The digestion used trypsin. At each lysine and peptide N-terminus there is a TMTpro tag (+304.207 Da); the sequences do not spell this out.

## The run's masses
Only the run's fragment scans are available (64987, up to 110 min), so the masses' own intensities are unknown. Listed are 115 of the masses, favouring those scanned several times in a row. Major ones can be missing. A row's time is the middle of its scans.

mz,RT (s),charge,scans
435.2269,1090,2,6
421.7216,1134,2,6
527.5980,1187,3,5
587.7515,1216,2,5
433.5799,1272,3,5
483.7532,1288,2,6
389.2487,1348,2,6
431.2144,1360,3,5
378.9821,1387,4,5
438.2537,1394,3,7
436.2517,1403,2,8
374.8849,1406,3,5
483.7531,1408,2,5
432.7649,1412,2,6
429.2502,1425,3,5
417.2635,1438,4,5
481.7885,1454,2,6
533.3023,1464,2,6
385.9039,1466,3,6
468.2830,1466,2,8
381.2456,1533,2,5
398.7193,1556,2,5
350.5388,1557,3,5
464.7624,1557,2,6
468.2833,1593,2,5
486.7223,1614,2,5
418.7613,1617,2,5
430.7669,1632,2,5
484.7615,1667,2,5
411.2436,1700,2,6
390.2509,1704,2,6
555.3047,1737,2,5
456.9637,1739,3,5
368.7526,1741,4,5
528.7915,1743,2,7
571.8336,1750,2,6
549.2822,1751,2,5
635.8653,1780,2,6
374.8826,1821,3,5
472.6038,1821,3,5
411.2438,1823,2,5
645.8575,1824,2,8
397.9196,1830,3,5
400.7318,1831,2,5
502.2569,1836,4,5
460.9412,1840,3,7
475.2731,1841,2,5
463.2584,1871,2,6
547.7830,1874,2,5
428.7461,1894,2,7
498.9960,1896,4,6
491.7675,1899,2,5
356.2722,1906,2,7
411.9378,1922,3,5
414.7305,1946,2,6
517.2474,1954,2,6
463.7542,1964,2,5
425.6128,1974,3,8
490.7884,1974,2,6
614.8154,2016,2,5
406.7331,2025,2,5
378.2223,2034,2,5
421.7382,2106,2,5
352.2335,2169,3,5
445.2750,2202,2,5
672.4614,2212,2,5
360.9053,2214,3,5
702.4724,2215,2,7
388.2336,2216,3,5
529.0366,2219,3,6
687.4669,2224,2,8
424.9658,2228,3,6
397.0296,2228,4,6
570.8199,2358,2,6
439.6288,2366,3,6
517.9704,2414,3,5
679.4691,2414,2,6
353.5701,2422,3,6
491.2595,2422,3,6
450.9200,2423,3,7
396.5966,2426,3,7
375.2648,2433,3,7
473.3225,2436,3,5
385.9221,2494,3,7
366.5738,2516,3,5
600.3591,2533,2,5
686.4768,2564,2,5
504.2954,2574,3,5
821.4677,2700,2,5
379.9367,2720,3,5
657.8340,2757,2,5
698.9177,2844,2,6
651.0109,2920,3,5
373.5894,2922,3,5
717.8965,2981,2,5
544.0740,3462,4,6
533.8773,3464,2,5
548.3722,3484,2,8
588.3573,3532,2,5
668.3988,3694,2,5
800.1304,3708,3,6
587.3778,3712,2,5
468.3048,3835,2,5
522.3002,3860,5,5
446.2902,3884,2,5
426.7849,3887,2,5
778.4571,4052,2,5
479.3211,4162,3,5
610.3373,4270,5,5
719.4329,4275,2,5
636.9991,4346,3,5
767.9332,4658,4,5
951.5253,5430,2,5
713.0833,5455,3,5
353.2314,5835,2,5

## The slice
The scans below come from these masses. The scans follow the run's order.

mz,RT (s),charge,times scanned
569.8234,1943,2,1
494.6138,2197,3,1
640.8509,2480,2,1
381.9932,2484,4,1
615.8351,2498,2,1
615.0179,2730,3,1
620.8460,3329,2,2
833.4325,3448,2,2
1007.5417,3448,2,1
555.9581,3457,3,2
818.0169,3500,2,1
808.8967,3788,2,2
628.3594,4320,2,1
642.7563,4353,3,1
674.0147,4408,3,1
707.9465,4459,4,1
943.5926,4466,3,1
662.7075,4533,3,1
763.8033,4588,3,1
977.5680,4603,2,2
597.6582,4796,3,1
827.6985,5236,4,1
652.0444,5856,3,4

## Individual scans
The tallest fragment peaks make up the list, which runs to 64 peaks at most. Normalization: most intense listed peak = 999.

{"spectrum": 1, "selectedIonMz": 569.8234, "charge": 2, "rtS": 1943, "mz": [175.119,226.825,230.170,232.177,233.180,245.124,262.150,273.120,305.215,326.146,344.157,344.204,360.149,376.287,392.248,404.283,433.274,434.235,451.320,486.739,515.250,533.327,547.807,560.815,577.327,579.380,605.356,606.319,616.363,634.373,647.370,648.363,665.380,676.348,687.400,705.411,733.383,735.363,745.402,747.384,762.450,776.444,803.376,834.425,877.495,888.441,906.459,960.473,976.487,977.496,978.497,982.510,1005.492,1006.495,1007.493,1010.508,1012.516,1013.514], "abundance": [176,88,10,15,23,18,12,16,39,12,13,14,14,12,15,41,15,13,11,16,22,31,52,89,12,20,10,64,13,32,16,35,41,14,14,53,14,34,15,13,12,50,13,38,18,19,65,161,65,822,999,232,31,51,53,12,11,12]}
Labelled peaks: 175.119 is y1 | 262.150 is y2 | 434.235 is y4 | 606.319 is y6 | 735.363 is y7 | 404.283 is b1 | 533.327 is b2 | 634.373 is b3 | 705.411 is b4 | 776.444 is b5 | 877.495 is b6 | 245.124 is y2-NH3 | 616.363 is b3-H2O | 687.400 is b4-H2O | 376.287 is a1 | 560.815 is prec-H2O^2 | 305.215 is whole tag
Best match: VETAATSR
Reliability: firm

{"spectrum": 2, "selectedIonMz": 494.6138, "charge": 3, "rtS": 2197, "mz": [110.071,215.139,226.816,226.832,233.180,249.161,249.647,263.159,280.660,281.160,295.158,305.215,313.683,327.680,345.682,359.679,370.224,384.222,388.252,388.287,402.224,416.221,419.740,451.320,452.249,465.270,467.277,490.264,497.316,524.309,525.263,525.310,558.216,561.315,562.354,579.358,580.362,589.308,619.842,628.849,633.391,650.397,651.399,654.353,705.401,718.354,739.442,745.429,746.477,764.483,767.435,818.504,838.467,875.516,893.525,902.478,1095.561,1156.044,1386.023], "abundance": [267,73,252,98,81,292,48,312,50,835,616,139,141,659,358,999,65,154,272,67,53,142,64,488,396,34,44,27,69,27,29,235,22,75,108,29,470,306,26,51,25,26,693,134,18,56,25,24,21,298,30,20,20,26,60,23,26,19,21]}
Labelled peaks: 451.320 is y1 | 580.362 is y2 | 651.399 is y3 | 764.483 is y4 | 893.525 is y5 | 452.249 is b1 | 589.308 is b2 | 295.158 is b2^2 | 718.354 is b3 | 359.679 is b3^2 | 416.221 is b4^2 | 902.478 is b5 | 562.354 is y2-H2O | 633.391 is y3-H2O | 746.477 is y4-H2O | 875.516 is y5-H2O | 525.310 is b2-CH4SO | 654.353 is b3-CH4SO | 767.435 is b4-CH4SO | 561.315 is a2 | 110.071 is imm H | 305.215 is whole tag
Best match: M[+15.9949]HELAEK
Reliability: firm

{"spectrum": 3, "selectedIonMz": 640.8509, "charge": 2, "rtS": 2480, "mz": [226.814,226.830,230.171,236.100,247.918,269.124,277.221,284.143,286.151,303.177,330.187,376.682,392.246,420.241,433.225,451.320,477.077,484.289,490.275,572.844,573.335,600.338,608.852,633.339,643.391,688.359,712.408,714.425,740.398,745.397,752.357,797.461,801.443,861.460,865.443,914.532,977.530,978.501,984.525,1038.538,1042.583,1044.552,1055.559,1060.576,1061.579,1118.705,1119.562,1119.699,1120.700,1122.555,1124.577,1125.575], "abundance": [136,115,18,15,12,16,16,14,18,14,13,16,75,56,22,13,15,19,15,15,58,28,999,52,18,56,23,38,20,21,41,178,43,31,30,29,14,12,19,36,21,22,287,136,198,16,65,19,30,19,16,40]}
Labelled peaks: 303.177 is y2 | 643.391 is y5 | 714.425 is y6 | 861.460 is y7 | 420.241 is b1 | 752.357 is b4 | 865.443 is b5 | 286.151 is y2-NH3 | 797.461 is y7-CH4SO | 688.359 is b4-CH4SO | 801.443 is b5-CH4SO | 914.532 is b6-CH4SO | 1042.583 is b7-CH4SO | 392.246 is a1 | 608.852 is prec-CH4SO^2
Best match: DM[+15.9949]ANIIQR
Reliability: good

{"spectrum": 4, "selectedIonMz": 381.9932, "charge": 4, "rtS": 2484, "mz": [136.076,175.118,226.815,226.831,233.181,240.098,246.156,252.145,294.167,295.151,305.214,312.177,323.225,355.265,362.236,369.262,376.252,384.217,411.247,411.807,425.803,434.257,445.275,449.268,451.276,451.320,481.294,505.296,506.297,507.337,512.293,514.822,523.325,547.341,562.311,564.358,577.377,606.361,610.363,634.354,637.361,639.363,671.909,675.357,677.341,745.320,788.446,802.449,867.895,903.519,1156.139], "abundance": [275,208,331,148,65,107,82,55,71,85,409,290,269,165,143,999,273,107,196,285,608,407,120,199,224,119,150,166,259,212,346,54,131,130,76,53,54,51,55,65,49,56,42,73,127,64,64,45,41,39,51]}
Labelled peaks: 175.118 is y1 | 312.177 is y2 | 411.247 is y3 | 512.293 is y4 | 675.357 is y5 | 788.446 is y6 | 369.262 is b1^2 | 425.803 is b2^2 | 507.337 is b3^2 | 294.167 is y2-H2O | 295.151 is y2-NH3 | 136.076 is imm Y | 305.214 is whole tag
Best match: KLYTVHR
Reliability: firm

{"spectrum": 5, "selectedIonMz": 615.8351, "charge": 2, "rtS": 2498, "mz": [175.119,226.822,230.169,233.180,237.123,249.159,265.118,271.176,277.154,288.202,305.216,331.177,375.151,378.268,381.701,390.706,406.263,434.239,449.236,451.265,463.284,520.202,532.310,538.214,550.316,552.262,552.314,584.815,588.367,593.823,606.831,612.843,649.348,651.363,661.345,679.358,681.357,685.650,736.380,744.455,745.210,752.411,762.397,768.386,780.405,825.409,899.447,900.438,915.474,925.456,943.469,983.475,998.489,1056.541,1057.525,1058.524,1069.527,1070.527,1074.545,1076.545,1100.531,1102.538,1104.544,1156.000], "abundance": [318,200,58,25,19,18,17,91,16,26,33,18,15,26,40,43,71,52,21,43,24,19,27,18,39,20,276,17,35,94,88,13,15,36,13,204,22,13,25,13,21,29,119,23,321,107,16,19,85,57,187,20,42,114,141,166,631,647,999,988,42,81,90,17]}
Labelled peaks: 175.119 is y1 | 288.202 is y2 | 451.265 is y3 | 552.314 is y4 | 681.357 is y5 | 768.386 is y6 | 825.409 is y7 | 406.263 is b1 | 463.284 is b2 | 550.316 is b3 | 679.358 is b4 | 780.405 is b5 | 943.469 is b6 | 1056.541 is b7 | 271.176 is y2-NH3 | 434.239 is y3-NH3 | 532.310 is b3-H2O | 661.345 is b4-H2O | 762.397 is b5-H2O | 925.456 is b6-H2O | 378.268 is a1 | 651.363 is a4 | 752.411 is a5 | 915.474 is a6 | 606.831 is prec-H2O^2 | 375.151 is int GSET | 305.216 is whole tag
Best match: TGSETYLR
Reliability: firm

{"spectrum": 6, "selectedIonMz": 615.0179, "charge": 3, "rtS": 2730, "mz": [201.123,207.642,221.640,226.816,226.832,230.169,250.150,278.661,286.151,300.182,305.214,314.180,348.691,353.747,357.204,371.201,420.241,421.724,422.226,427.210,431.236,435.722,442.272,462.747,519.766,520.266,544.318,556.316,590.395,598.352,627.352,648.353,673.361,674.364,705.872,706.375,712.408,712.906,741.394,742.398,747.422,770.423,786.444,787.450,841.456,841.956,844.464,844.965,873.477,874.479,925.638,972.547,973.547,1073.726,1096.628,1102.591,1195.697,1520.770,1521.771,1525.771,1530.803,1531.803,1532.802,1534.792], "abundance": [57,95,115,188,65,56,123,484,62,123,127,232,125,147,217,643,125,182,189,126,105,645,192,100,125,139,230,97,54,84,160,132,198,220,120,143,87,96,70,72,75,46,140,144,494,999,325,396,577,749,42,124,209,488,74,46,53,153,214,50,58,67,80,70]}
Labelled peaks: 353.747 is y3^2 | 1096.628 is y7 | 1195.697 is y8 | 598.352 is y8^2 | 712.408 is y10^2 | 420.241 is b1 | 648.353 is b3 | 747.422 is b4 | 590.395 is y2-NH3 | 305.214 is whole tag | 712.906 is y10^2+i
Best match: DVEVSSSEVRK
Reliability: good
Likely co-fragmented peptide: HGGANEVSLEIQQR [z=3] - 431.236 is y3 | 544.318 is y4 | 556.316 is b3 | 627.352 is b4 | 673.361 is y5 | 741.394 is b5 | 786.444 is y6 | 873.477 is y7 | 972.547 is y8

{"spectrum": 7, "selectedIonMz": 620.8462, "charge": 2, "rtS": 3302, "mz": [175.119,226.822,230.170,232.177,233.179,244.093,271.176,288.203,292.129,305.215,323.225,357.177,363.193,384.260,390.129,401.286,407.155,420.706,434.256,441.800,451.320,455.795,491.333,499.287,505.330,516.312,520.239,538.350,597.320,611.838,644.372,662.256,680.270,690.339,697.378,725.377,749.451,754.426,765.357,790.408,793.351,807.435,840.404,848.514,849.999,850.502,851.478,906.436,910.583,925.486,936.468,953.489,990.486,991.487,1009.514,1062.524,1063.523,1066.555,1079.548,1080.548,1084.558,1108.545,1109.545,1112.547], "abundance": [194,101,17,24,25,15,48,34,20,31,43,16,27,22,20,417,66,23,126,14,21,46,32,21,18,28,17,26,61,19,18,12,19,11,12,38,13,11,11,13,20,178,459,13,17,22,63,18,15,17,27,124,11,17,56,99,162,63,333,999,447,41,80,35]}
Labelled peaks: 175.119 is y1 | 288.203 is y2 | 401.286 is y3 | 516.312 is y4 | 644.372 is y5 | 807.435 is y6 | 434.256 is b1 | 597.320 is b2 | 725.377 is b3 | 840.404 is b4 | 953.489 is b5 | 271.176 is y2-NH3 | 384.260 is y3-NH3 | 499.287 is y4-NH3 | 790.408 is y6-NH3 | 936.468 is b5-NH3 | 697.378 is a3 | 611.838 is prec-H2O^2 | 357.177 is int QDI | 407.155 is int YQD | 520.239 is int YQDI | 305.215 is whole tag
Best match: EYQDIIR
Reliability: firm

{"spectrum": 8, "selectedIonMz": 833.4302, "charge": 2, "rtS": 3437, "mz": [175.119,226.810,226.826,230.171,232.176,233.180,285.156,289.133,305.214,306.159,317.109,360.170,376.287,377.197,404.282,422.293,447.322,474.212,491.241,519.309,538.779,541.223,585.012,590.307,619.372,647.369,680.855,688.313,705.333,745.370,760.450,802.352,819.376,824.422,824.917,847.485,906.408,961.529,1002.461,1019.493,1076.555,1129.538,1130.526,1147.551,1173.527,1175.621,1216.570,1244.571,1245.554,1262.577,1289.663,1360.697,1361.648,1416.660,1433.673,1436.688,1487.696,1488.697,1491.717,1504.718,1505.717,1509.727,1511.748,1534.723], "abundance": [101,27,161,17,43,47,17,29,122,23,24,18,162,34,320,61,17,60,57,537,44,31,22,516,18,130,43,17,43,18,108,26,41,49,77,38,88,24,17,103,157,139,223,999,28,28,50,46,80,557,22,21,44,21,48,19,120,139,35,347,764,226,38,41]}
Labelled peaks: 175.119 is y1 | 306.159 is y2 | 377.197 is y3 | 491.241 is y4 | 590.307 is y5 | 705.333 is y6 | 819.376 is y7 | 906.408 is y8 | 1019.493 is y9 | 1147.551 is y10 | 1262.577 is y11 | 404.282 is b1 | 519.309 is b2 | 647.369 is b3 | 760.450 is b4 | 847.485 is b5 | 961.529 is b6 | 1076.555 is b7 | 1175.621 is b8 | 1289.663 is b9 | 1360.697 is b10 | 289.133 is y2-NH3 | 360.170 is y3-NH3 | 474.212 is y4-NH3 | 688.313 is y6-NH3 | 802.352 is y7-NH3 | 1002.461 is y9-NH3 | 1129.538 is y10-H2O | 1130.526 is y10-NH3 | 1244.571 is y11-H2O | 1245.554 is y11-NH3 | 376.287 is a1 | 619.372 is a3 | 824.422 is prec-H2O^2 | 824.917 is prec-NH3^2 | 285.156 is int VNA | 317.109 is int SND | 305.214 is whole tag
Best match: VDQLSNDVNAMR
Reliability: firm

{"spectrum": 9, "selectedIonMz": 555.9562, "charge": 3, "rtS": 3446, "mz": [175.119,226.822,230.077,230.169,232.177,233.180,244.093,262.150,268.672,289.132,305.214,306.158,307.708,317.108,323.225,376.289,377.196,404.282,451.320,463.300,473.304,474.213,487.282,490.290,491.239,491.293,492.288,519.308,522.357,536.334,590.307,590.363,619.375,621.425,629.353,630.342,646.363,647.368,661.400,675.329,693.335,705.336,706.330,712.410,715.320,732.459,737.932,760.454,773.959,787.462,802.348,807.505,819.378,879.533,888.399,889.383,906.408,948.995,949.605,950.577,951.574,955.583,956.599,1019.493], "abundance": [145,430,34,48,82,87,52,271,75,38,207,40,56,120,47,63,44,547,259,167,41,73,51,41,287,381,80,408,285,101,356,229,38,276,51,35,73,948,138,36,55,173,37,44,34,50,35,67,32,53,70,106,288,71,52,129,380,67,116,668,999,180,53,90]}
The same neutral mass as scan 8, in a different charge state and at about the same time. Recurring here: scan 8's y2, y3, y4, y5, y6, y7, y8 and y9.
Labelled peaks: 175.119 is y1 | 306.158 is y2 | 377.196 is y3 | 491.239 is y4 | 590.307 is y5 | 705.336 is y6 | 819.378 is y7 | 906.408 is y8 | 1019.493 is y9 | 404.282 is b1 | 519.308 is b2 | 647.368 is b3 | 760.454 is b4 | 289.132 is y2-NH3 | 474.213 is y4-NH3 | 802.348 is y7-NH3 | 888.399 is y8-H2O | 889.383 is y8-NH3 | 629.353 is b3-H2O | 630.342 is b3-NH3 | 376.289 is a1 | 619.375 is a3 | 732.459 is a4 | 230.077 is int ND | 244.093 is int DQ | 317.108 is int SND | 305.214 is whole tag
Best match: VDQLSNDVNAMR
Reliability: firm

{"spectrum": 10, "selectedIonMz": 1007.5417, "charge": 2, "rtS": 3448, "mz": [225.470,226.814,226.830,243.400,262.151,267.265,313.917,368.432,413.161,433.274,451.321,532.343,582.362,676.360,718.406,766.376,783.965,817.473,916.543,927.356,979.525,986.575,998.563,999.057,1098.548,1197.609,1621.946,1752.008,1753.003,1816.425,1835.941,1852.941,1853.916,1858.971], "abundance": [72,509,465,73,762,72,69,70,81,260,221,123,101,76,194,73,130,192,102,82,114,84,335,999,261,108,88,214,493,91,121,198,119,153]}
Labelled peaks: 451.321 is y1 | 582.362 is y2 | 1098.548 is y7 | 1197.609 is y8 | 433.274 is b1 | 532.343 is b2 | 718.406 is b4 | 817.473 is b5 | 916.543 is b6
Best match: QVGEVVGNTDEMK
Reliability: firm

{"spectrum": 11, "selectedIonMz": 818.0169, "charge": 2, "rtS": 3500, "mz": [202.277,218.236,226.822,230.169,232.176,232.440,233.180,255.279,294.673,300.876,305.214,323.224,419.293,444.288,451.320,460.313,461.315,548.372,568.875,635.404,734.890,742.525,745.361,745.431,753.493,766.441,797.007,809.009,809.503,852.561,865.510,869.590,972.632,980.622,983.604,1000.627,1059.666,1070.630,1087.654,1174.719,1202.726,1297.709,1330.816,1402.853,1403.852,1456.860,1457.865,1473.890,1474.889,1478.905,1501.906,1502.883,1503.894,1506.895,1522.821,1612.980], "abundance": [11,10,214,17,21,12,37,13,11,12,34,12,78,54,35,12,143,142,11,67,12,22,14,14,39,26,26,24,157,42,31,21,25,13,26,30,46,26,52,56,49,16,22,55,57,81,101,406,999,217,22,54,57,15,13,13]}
Labelled peaks: 451.320 is y1 | 548.372 is y2 | 635.404 is y3 | 766.441 is y4 | 865.510 is y5 | 1174.719 is y8 | 461.315 is b1 | 869.590 is b5 | 1000.627 is b6 | 1087.654 is b7 | 753.493 is b4-NH3 | 852.561 is b5-NH3 | 983.604 is b6-NH3 | 1070.630 is b7-NH3 | 972.632 is a6 | 1059.666 is a7 | 809.009 is prec-H2O^2 | 809.503 is prec-NH3^2 | 305.214 is whole tag
Best match: RPLVVMSPK
Reliability: firm

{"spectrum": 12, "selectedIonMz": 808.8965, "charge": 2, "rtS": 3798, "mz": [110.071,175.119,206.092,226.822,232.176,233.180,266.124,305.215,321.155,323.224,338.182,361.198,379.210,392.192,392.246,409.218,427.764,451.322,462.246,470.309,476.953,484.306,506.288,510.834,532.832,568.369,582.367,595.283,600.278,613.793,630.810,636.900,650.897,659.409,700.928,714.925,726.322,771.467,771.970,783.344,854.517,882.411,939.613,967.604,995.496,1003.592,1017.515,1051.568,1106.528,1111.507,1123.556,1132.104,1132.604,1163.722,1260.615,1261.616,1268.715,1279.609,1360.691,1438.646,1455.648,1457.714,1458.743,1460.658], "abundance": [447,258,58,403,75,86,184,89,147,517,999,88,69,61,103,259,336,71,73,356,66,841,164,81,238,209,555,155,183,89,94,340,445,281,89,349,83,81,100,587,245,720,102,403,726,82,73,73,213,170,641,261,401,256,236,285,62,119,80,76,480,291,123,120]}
Labelled peaks: 175.119 is y1 | 338.182 is y2 | 600.278 is y4 | 1111.507 is y9 | 392.246 is b1 | 506.288 is b2 | 1017.515 is b7 | 1279.609 is b9 | 321.155 is y2-NH3 | 305.215 is whole tag
Best match: SNPLGEDFDYR
Reliability: firm

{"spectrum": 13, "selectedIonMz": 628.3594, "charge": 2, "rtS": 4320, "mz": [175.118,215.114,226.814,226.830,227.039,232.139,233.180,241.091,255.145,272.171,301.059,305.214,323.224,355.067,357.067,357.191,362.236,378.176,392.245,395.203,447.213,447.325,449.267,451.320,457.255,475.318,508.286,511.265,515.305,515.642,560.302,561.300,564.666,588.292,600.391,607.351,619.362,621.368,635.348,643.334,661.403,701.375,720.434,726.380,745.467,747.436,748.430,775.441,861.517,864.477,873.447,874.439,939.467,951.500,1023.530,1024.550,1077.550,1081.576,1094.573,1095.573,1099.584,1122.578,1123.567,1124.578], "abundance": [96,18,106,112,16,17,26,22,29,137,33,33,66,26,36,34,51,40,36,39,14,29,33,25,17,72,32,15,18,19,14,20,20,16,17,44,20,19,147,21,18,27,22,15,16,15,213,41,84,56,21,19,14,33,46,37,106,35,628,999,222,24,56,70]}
Labelled peaks: 175.118 is y1 | 232.139 is y2 | 395.203 is y3 | 508.286 is y4 | 621.368 is y5 | 864.477 is y7 | 392.245 is b1 | 449.267 is b2 | 635.348 is b3 | 748.430 is b4 | 861.517 is b5 | 215.114 is y2-NH3 | 378.176 is y3-NH3 | 607.351 is a3 | 720.434 is a4 | 357.191 is int GWL | 305.214 is whole tag
Best match: SGWLLYGR
Reliability: firm

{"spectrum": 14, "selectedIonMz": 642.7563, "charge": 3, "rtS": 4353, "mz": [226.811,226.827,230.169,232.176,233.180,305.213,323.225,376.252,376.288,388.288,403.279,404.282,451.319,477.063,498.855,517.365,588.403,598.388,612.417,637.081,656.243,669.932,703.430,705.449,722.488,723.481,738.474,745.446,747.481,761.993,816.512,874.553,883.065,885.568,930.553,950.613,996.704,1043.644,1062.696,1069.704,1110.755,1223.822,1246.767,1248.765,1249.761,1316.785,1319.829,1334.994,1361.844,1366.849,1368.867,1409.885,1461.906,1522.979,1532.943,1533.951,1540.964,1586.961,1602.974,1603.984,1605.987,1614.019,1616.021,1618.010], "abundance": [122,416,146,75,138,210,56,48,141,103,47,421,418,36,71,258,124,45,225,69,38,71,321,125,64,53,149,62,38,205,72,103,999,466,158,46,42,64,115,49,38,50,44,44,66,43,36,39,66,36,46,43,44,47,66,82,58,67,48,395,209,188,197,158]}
Labelled peaks: 451.319 is y1 | 996.704 is y3 | 498.855 is y3^2 | 1110.755 is y4 | 1223.822 is y5 | 612.417 is y5^2 | 669.932 is y6^2 | 1409.885 is y7 | 705.449 is y7^2 | 1522.979 is y8 | 761.993 is y8^2 | 404.282 is b1 | 517.365 is b2 | 588.403 is b3 | 703.430 is b4 | 816.512 is b5 | 930.553 is b6 | 1043.644 is b7 | 738.474 is b8^2 | 376.288 is a1 | 637.081 is prec-NH3^3 | 305.213 is whole tag
Best match: VIADLNLKK
Reliability: firm

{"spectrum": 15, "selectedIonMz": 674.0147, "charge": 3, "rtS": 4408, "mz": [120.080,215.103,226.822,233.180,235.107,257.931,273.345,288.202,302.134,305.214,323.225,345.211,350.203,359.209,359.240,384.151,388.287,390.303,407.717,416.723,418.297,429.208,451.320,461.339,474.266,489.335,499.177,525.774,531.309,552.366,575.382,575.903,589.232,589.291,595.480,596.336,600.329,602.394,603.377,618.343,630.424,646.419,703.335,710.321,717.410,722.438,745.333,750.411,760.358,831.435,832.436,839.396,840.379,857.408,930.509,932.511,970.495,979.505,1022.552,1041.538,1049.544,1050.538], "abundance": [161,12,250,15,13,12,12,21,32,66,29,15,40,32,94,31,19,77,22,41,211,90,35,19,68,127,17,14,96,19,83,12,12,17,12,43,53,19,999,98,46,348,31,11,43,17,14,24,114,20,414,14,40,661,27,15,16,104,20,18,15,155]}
Labelled peaks: 288.202 is y2 | 359.240 is y3 | 474.266 is y4 | 589.291 is y5 | 703.335 is y6 | 760.358 is y7 | 857.408 is y8 | 429.208 is y8^2 | 970.495 is y9 | 1041.538 is y10 | 531.309 is b2 | 618.343 is b3 | 717.410 is b4 | 832.436 is b5 | 979.505 is b6 | 1050.538 is b7 | 839.396 is y8-H2O | 840.379 is y8-NH3 | 600.329 is b3-H2O | 1022.552 is a7 | 215.103 is int VD | 302.134 is int SVD | 384.151 is int PGND | 499.177 is int PGNDD | 120.080 is imm F | 305.214 is whole tag
Best match: PESVDFAIPGNDDAIR
Reliability: firm

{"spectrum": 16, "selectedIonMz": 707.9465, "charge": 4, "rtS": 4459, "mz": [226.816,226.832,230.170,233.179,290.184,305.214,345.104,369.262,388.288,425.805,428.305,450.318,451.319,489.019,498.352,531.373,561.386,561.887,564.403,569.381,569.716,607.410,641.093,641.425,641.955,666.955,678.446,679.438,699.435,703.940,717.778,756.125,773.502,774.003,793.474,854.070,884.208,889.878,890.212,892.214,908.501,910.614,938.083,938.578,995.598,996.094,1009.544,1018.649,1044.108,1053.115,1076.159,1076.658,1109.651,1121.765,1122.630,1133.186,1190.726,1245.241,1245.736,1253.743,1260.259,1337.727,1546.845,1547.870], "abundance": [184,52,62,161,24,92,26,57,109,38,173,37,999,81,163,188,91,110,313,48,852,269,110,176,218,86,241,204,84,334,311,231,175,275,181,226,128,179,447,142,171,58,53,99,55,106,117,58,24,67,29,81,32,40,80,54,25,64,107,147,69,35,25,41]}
Labelled peaks: 451.319 is y1 | 564.403 is y2 | 678.446 is y3 | 793.474 is y4 | 908.501 is y5 | 1009.544 is y6 | 1122.630 is y7 | 369.262 is b1^2 | 425.805 is b2^2 | 641.955 is b3^2 | 428.305 is b3^3 | 498.352 is b5^3 | 531.373 is b6^3 | 854.070 is b7^2 | 569.716 is b7^3 | 910.614 is b8^2 | 607.410 is b8^3 | 641.093 is b9^3 | 1018.649 is b10^2 | 679.438 is b10^3 | 1076.159 is b11^2 | 717.778 is b11^3 | 1133.186 is b12^2 | 345.104 is int DDN | 305.214 is whole tag | 641.425 is b9^3+i
Best match: KIKPIVDLTDDNLK
Reliability: firm

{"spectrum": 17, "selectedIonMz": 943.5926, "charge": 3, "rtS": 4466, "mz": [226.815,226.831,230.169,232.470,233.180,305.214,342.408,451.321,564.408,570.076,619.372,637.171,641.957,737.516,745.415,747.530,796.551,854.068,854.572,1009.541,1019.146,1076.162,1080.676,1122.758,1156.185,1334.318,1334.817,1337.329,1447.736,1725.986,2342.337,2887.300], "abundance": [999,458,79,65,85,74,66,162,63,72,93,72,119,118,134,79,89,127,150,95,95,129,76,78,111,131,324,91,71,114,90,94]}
The same neutral mass as scan 16, in a different charge state and at about the same time. Recurring here: scan 16's b3^2, b7^2, b11^2, y1, y2 and y6.
Labelled peaks: 451.321 is y1 | 564.408 is y2 | 1009.541 is y6 | 737.516 is b1 | 641.957 is b3^2 | 796.551 is b6^2 | 854.068 is b7^2 | 1076.162 is b11^2 | 305.214 is whole tag | 854.572 is b7^2+i
Best match: KIKPIVDLTDDNLK
Reliability: firm

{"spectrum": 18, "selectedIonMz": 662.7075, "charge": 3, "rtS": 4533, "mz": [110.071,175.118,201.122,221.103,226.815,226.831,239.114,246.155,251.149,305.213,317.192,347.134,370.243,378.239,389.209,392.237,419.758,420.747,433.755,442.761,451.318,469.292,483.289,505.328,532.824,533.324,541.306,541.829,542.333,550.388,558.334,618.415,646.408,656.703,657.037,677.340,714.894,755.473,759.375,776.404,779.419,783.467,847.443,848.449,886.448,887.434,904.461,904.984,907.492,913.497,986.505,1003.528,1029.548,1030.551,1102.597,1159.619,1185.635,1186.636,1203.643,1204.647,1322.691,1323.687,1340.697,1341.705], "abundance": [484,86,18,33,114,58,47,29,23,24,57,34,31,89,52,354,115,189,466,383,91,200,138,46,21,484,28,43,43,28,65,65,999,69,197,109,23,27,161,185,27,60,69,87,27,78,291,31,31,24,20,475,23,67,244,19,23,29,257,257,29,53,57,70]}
Labelled peaks: 175.118 is y1 | 246.155 is y2 | 317.192 is y3 | 558.334 is y5 | 776.404 is y6 | 904.461 is y7 | 1003.528 is y8 | 1102.597 is y9 | 1203.643 is y10 | 1340.697 is y11 | 533.324 is b2 | 646.408 is b3 | 783.467 is b4 | 392.237 is b4^2 | 442.761 is b5^2 | 541.829 is b7^2 | 714.894 is b9^2 | 541.306 is y5-NH3 | 759.375 is y6-NH3 | 887.434 is y7-NH3 | 986.505 is y8-NH3 | 1185.635 is y10-H2O | 1322.691 is y11-H2O | 1323.687 is y11-NH3 | 433.755 is b5-H2O^2 | 483.289 is b6-H2O^2 | 532.824 is b7-H2O^2 | 505.328 is a2 | 618.415 is a3 | 755.473 is a4 | 656.703 is prec-H2O^3 | 657.037 is prec-NH3^3 | 201.122 is int TV | 221.103 is int HT-H2O | 239.114 is int HT | 251.149 is int LH | 347.134 is int QW[+31.9898] | 110.071 is imm H | 305.213 is whole tag | 542.333 is b7^2+i | 1186.636 is y10-H2O+i | 1204.647 is y10+i | 1341.705 is y11+i
Best match: EVLHTVVQW[+31.9898]QLAAR
Reliability: good

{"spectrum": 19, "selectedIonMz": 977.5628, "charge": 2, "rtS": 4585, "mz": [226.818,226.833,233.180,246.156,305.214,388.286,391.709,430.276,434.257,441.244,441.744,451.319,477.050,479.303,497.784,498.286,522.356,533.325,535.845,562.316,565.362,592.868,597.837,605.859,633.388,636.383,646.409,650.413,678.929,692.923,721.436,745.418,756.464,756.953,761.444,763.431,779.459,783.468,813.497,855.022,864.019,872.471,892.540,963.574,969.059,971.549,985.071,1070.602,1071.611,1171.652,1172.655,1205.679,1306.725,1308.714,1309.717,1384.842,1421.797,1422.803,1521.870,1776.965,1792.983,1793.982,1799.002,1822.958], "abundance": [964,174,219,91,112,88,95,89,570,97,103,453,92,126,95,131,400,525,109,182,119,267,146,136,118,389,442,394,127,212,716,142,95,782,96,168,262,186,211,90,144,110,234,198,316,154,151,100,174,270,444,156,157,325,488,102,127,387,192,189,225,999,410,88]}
Against scan 18, the neutral mass is about 31.99 Da lighter. Shared peaks include scan 18's b2, b3, b4 and y2. Shifted by that mass: that scan's y7 to 872.471, y9 to 1070.602, y10 to 1171.652, y11 to 1308.714.
Labelled peaks: 246.156 is y2 | 430.276 is y4 | 872.471 is y7 | 1070.602 is y9 | 1171.652 is y10 | 1308.714 is y11 | 1421.797 is y12 | 434.257 is b1 | 533.325 is b2 | 646.409 is b3 | 783.468 is b4 | 605.859 is b8^2 | 305.214 is whole tag | 1309.717 is y11+i
Best match: EVLHTVVQWQLAAR
Reliability: firm

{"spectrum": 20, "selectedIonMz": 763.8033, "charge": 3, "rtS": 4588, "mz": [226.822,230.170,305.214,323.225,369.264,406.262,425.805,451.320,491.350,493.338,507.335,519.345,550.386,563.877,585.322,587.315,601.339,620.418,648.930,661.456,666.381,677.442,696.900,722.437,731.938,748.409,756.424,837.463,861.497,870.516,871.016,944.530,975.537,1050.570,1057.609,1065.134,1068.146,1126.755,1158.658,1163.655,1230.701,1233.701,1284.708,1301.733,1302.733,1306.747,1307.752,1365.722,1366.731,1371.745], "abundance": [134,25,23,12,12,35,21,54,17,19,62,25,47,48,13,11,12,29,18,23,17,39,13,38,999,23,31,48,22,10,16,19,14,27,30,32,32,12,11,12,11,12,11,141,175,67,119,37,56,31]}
Labelled peaks: 451.320 is y1 | 550.386 is y2 | 722.437 is y4 | 837.463 is y5 | 1050.570 is y8 | 1163.655 is y9 | 369.264 is b1^2 | 425.805 is b2^2 | 507.335 is b3^2 | 1126.755 is b4 | 563.877 is b4^2 | 620.418 is b5^2 | 648.930 is b6^2 | 677.442 is b7^2 | 870.516 is b11^2 | 975.537 is y7-H2O | 861.497 is b11-H2O^2 | 305.214 is whole tag | 871.016 is b11^2+i
Best match: KLYILGGVN[+0.9840]GDVK
Reliability: firm

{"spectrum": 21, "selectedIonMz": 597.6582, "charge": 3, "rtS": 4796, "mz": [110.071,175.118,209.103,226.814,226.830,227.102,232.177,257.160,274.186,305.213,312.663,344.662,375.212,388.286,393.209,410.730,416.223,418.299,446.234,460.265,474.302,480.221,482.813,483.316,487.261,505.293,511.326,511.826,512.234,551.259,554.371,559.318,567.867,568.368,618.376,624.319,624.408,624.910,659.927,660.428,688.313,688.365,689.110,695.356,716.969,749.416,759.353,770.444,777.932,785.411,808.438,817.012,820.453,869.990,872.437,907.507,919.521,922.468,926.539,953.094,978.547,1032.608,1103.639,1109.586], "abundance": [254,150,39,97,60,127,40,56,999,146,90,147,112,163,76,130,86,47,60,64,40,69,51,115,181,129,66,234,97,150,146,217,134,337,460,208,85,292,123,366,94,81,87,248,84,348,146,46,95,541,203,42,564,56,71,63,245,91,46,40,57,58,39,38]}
Labelled peaks: 175.118 is y1 | 480.221 is y4 | 551.259 is y5 | 688.313 is y6 | 344.662 is y6^2 | 759.353 is y7 | 872.437 is y8 | 505.293 is b2 | 618.376 is b3 | 749.416 is b4 | 820.453 is b5 | 919.521 is b6 | 1032.608 is b7 | 1103.639 is b8 | 416.223 is y4-CH4SO | 487.261 is y5-CH4SO | 624.319 is y6-CH4SO | 312.663 is y6-CH4SO^2 | 695.356 is y7-CH4SO | 808.438 is y8-CH4SO | 907.507 is y9-CH4SO | 978.547 is y10-CH4SO | 1109.586 is y11-CH4SO | 110.071 is imm H | 305.213 is whole tag
Best match: AELMAVLAHAGM[+15.9949]TR
Reliability: firm

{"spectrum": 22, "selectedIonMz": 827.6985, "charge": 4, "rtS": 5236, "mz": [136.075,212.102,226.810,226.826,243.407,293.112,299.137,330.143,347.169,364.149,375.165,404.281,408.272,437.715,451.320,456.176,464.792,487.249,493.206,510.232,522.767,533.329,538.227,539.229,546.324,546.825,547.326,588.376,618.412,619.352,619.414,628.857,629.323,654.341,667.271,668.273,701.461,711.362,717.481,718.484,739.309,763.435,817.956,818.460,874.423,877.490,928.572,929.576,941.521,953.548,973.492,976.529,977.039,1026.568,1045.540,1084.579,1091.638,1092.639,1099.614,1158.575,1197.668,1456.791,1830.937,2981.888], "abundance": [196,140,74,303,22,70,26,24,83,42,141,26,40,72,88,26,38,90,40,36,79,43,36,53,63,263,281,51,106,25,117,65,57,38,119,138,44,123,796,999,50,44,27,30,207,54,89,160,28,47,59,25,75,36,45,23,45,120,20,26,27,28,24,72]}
Labelled peaks: 451.320 is y1 | 588.376 is y2 | 701.461 is y3 | 953.548 is y5 | 1084.579 is y6 | 1197.668 is y7 | 976.529 is y15^2 | 654.341 is b3 | 711.362 is b4 | 874.423 is b5 | 973.492 is b6 | 1158.575 is b8 | 817.956 is y12-NH3^2 | 136.075 is imm Y | 818.460 is y12-NH3^2+i
Best match: DYAGYVANVVAQTQGGVLLMHDIHK
Reliability: firm

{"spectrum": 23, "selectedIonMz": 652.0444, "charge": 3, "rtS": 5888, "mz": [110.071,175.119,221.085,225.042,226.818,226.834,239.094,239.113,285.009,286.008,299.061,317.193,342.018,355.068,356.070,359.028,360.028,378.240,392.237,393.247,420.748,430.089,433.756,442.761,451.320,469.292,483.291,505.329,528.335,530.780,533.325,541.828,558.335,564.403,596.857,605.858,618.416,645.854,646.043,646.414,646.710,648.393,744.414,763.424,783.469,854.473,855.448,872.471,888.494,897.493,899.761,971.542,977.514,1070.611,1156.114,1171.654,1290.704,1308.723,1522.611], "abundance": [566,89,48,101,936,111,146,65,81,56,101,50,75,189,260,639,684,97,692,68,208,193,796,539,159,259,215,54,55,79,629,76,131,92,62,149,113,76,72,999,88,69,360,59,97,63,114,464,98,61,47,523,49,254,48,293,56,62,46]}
Same neutral mass as scan 19, in a different charge state, but 22 min later. Recurring here: scan 19's b2, b3, b4, b8^2, y7, y9, y10 and y11.
Labelled peaks: 175.119 is y1 | 317.193 is y3 | 558.335 is y5 | 744.414 is y6 | 872.471 is y7 | 971.542 is y8 | 1070.611 is y9 | 1171.654 is y10 | 1308.723 is y11 | 533.325 is b2 | 646.414 is b3 | 783.469 is b4 | 392.237 is b4^2 | 442.761 is b5^2 | 541.828 is b7^2 | 605.858 is b8^2 | 855.448 is y7-NH3 | 1290.704 is y11-H2O | 645.854 is y11-H2O^2 | 433.756 is b5-H2O^2 | 483.291 is b6-H2O^2 | 596.857 is b8-H2O^2 | 505.329 is a2 | 618.416 is a3 | 646.043 is prec-H2O^3 | 239.113 is int HT | 110.071 is imm H
Best match: EVLHTVVQWQLAAR
Reliability: firm

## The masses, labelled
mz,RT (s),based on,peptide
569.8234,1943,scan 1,VETAATSR
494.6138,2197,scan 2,M[+15.9949]HELAEK
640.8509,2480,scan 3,DM[+15.9949]ANIIQR
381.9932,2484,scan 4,KLYTVHR
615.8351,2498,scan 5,TGSETYLR
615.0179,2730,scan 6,DVEVSSSEVRK
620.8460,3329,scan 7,EYQDIIR
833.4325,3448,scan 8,VDQLSNDVNAMR
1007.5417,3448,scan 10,QVGEVVGNTDEMK
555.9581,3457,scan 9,VDQLSNDVNAMR
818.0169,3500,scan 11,RPLVVMSPK
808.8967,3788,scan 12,SNPLGEDFDYR
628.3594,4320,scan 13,SGWLLYGR
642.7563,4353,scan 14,VIADLNLKK
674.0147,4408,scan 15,PESVDFAIPGNDDAIR
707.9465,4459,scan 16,KIKPIVDLTDDNLK
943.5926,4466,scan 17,KIKPIVDLTDDNLK
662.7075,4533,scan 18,EVLHTVVQW[+31.9898]QLAAR
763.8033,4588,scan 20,KLYILGGVN[+0.9840]GDVK
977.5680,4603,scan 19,EVLHTVVQWQLAAR
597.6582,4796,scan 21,AELMAVLAHAGM[+15.9949]TR
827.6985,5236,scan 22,DYAGYVANVVAQTQGGVLLMHDIHK
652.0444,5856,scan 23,EVLHTVVQWQLAAR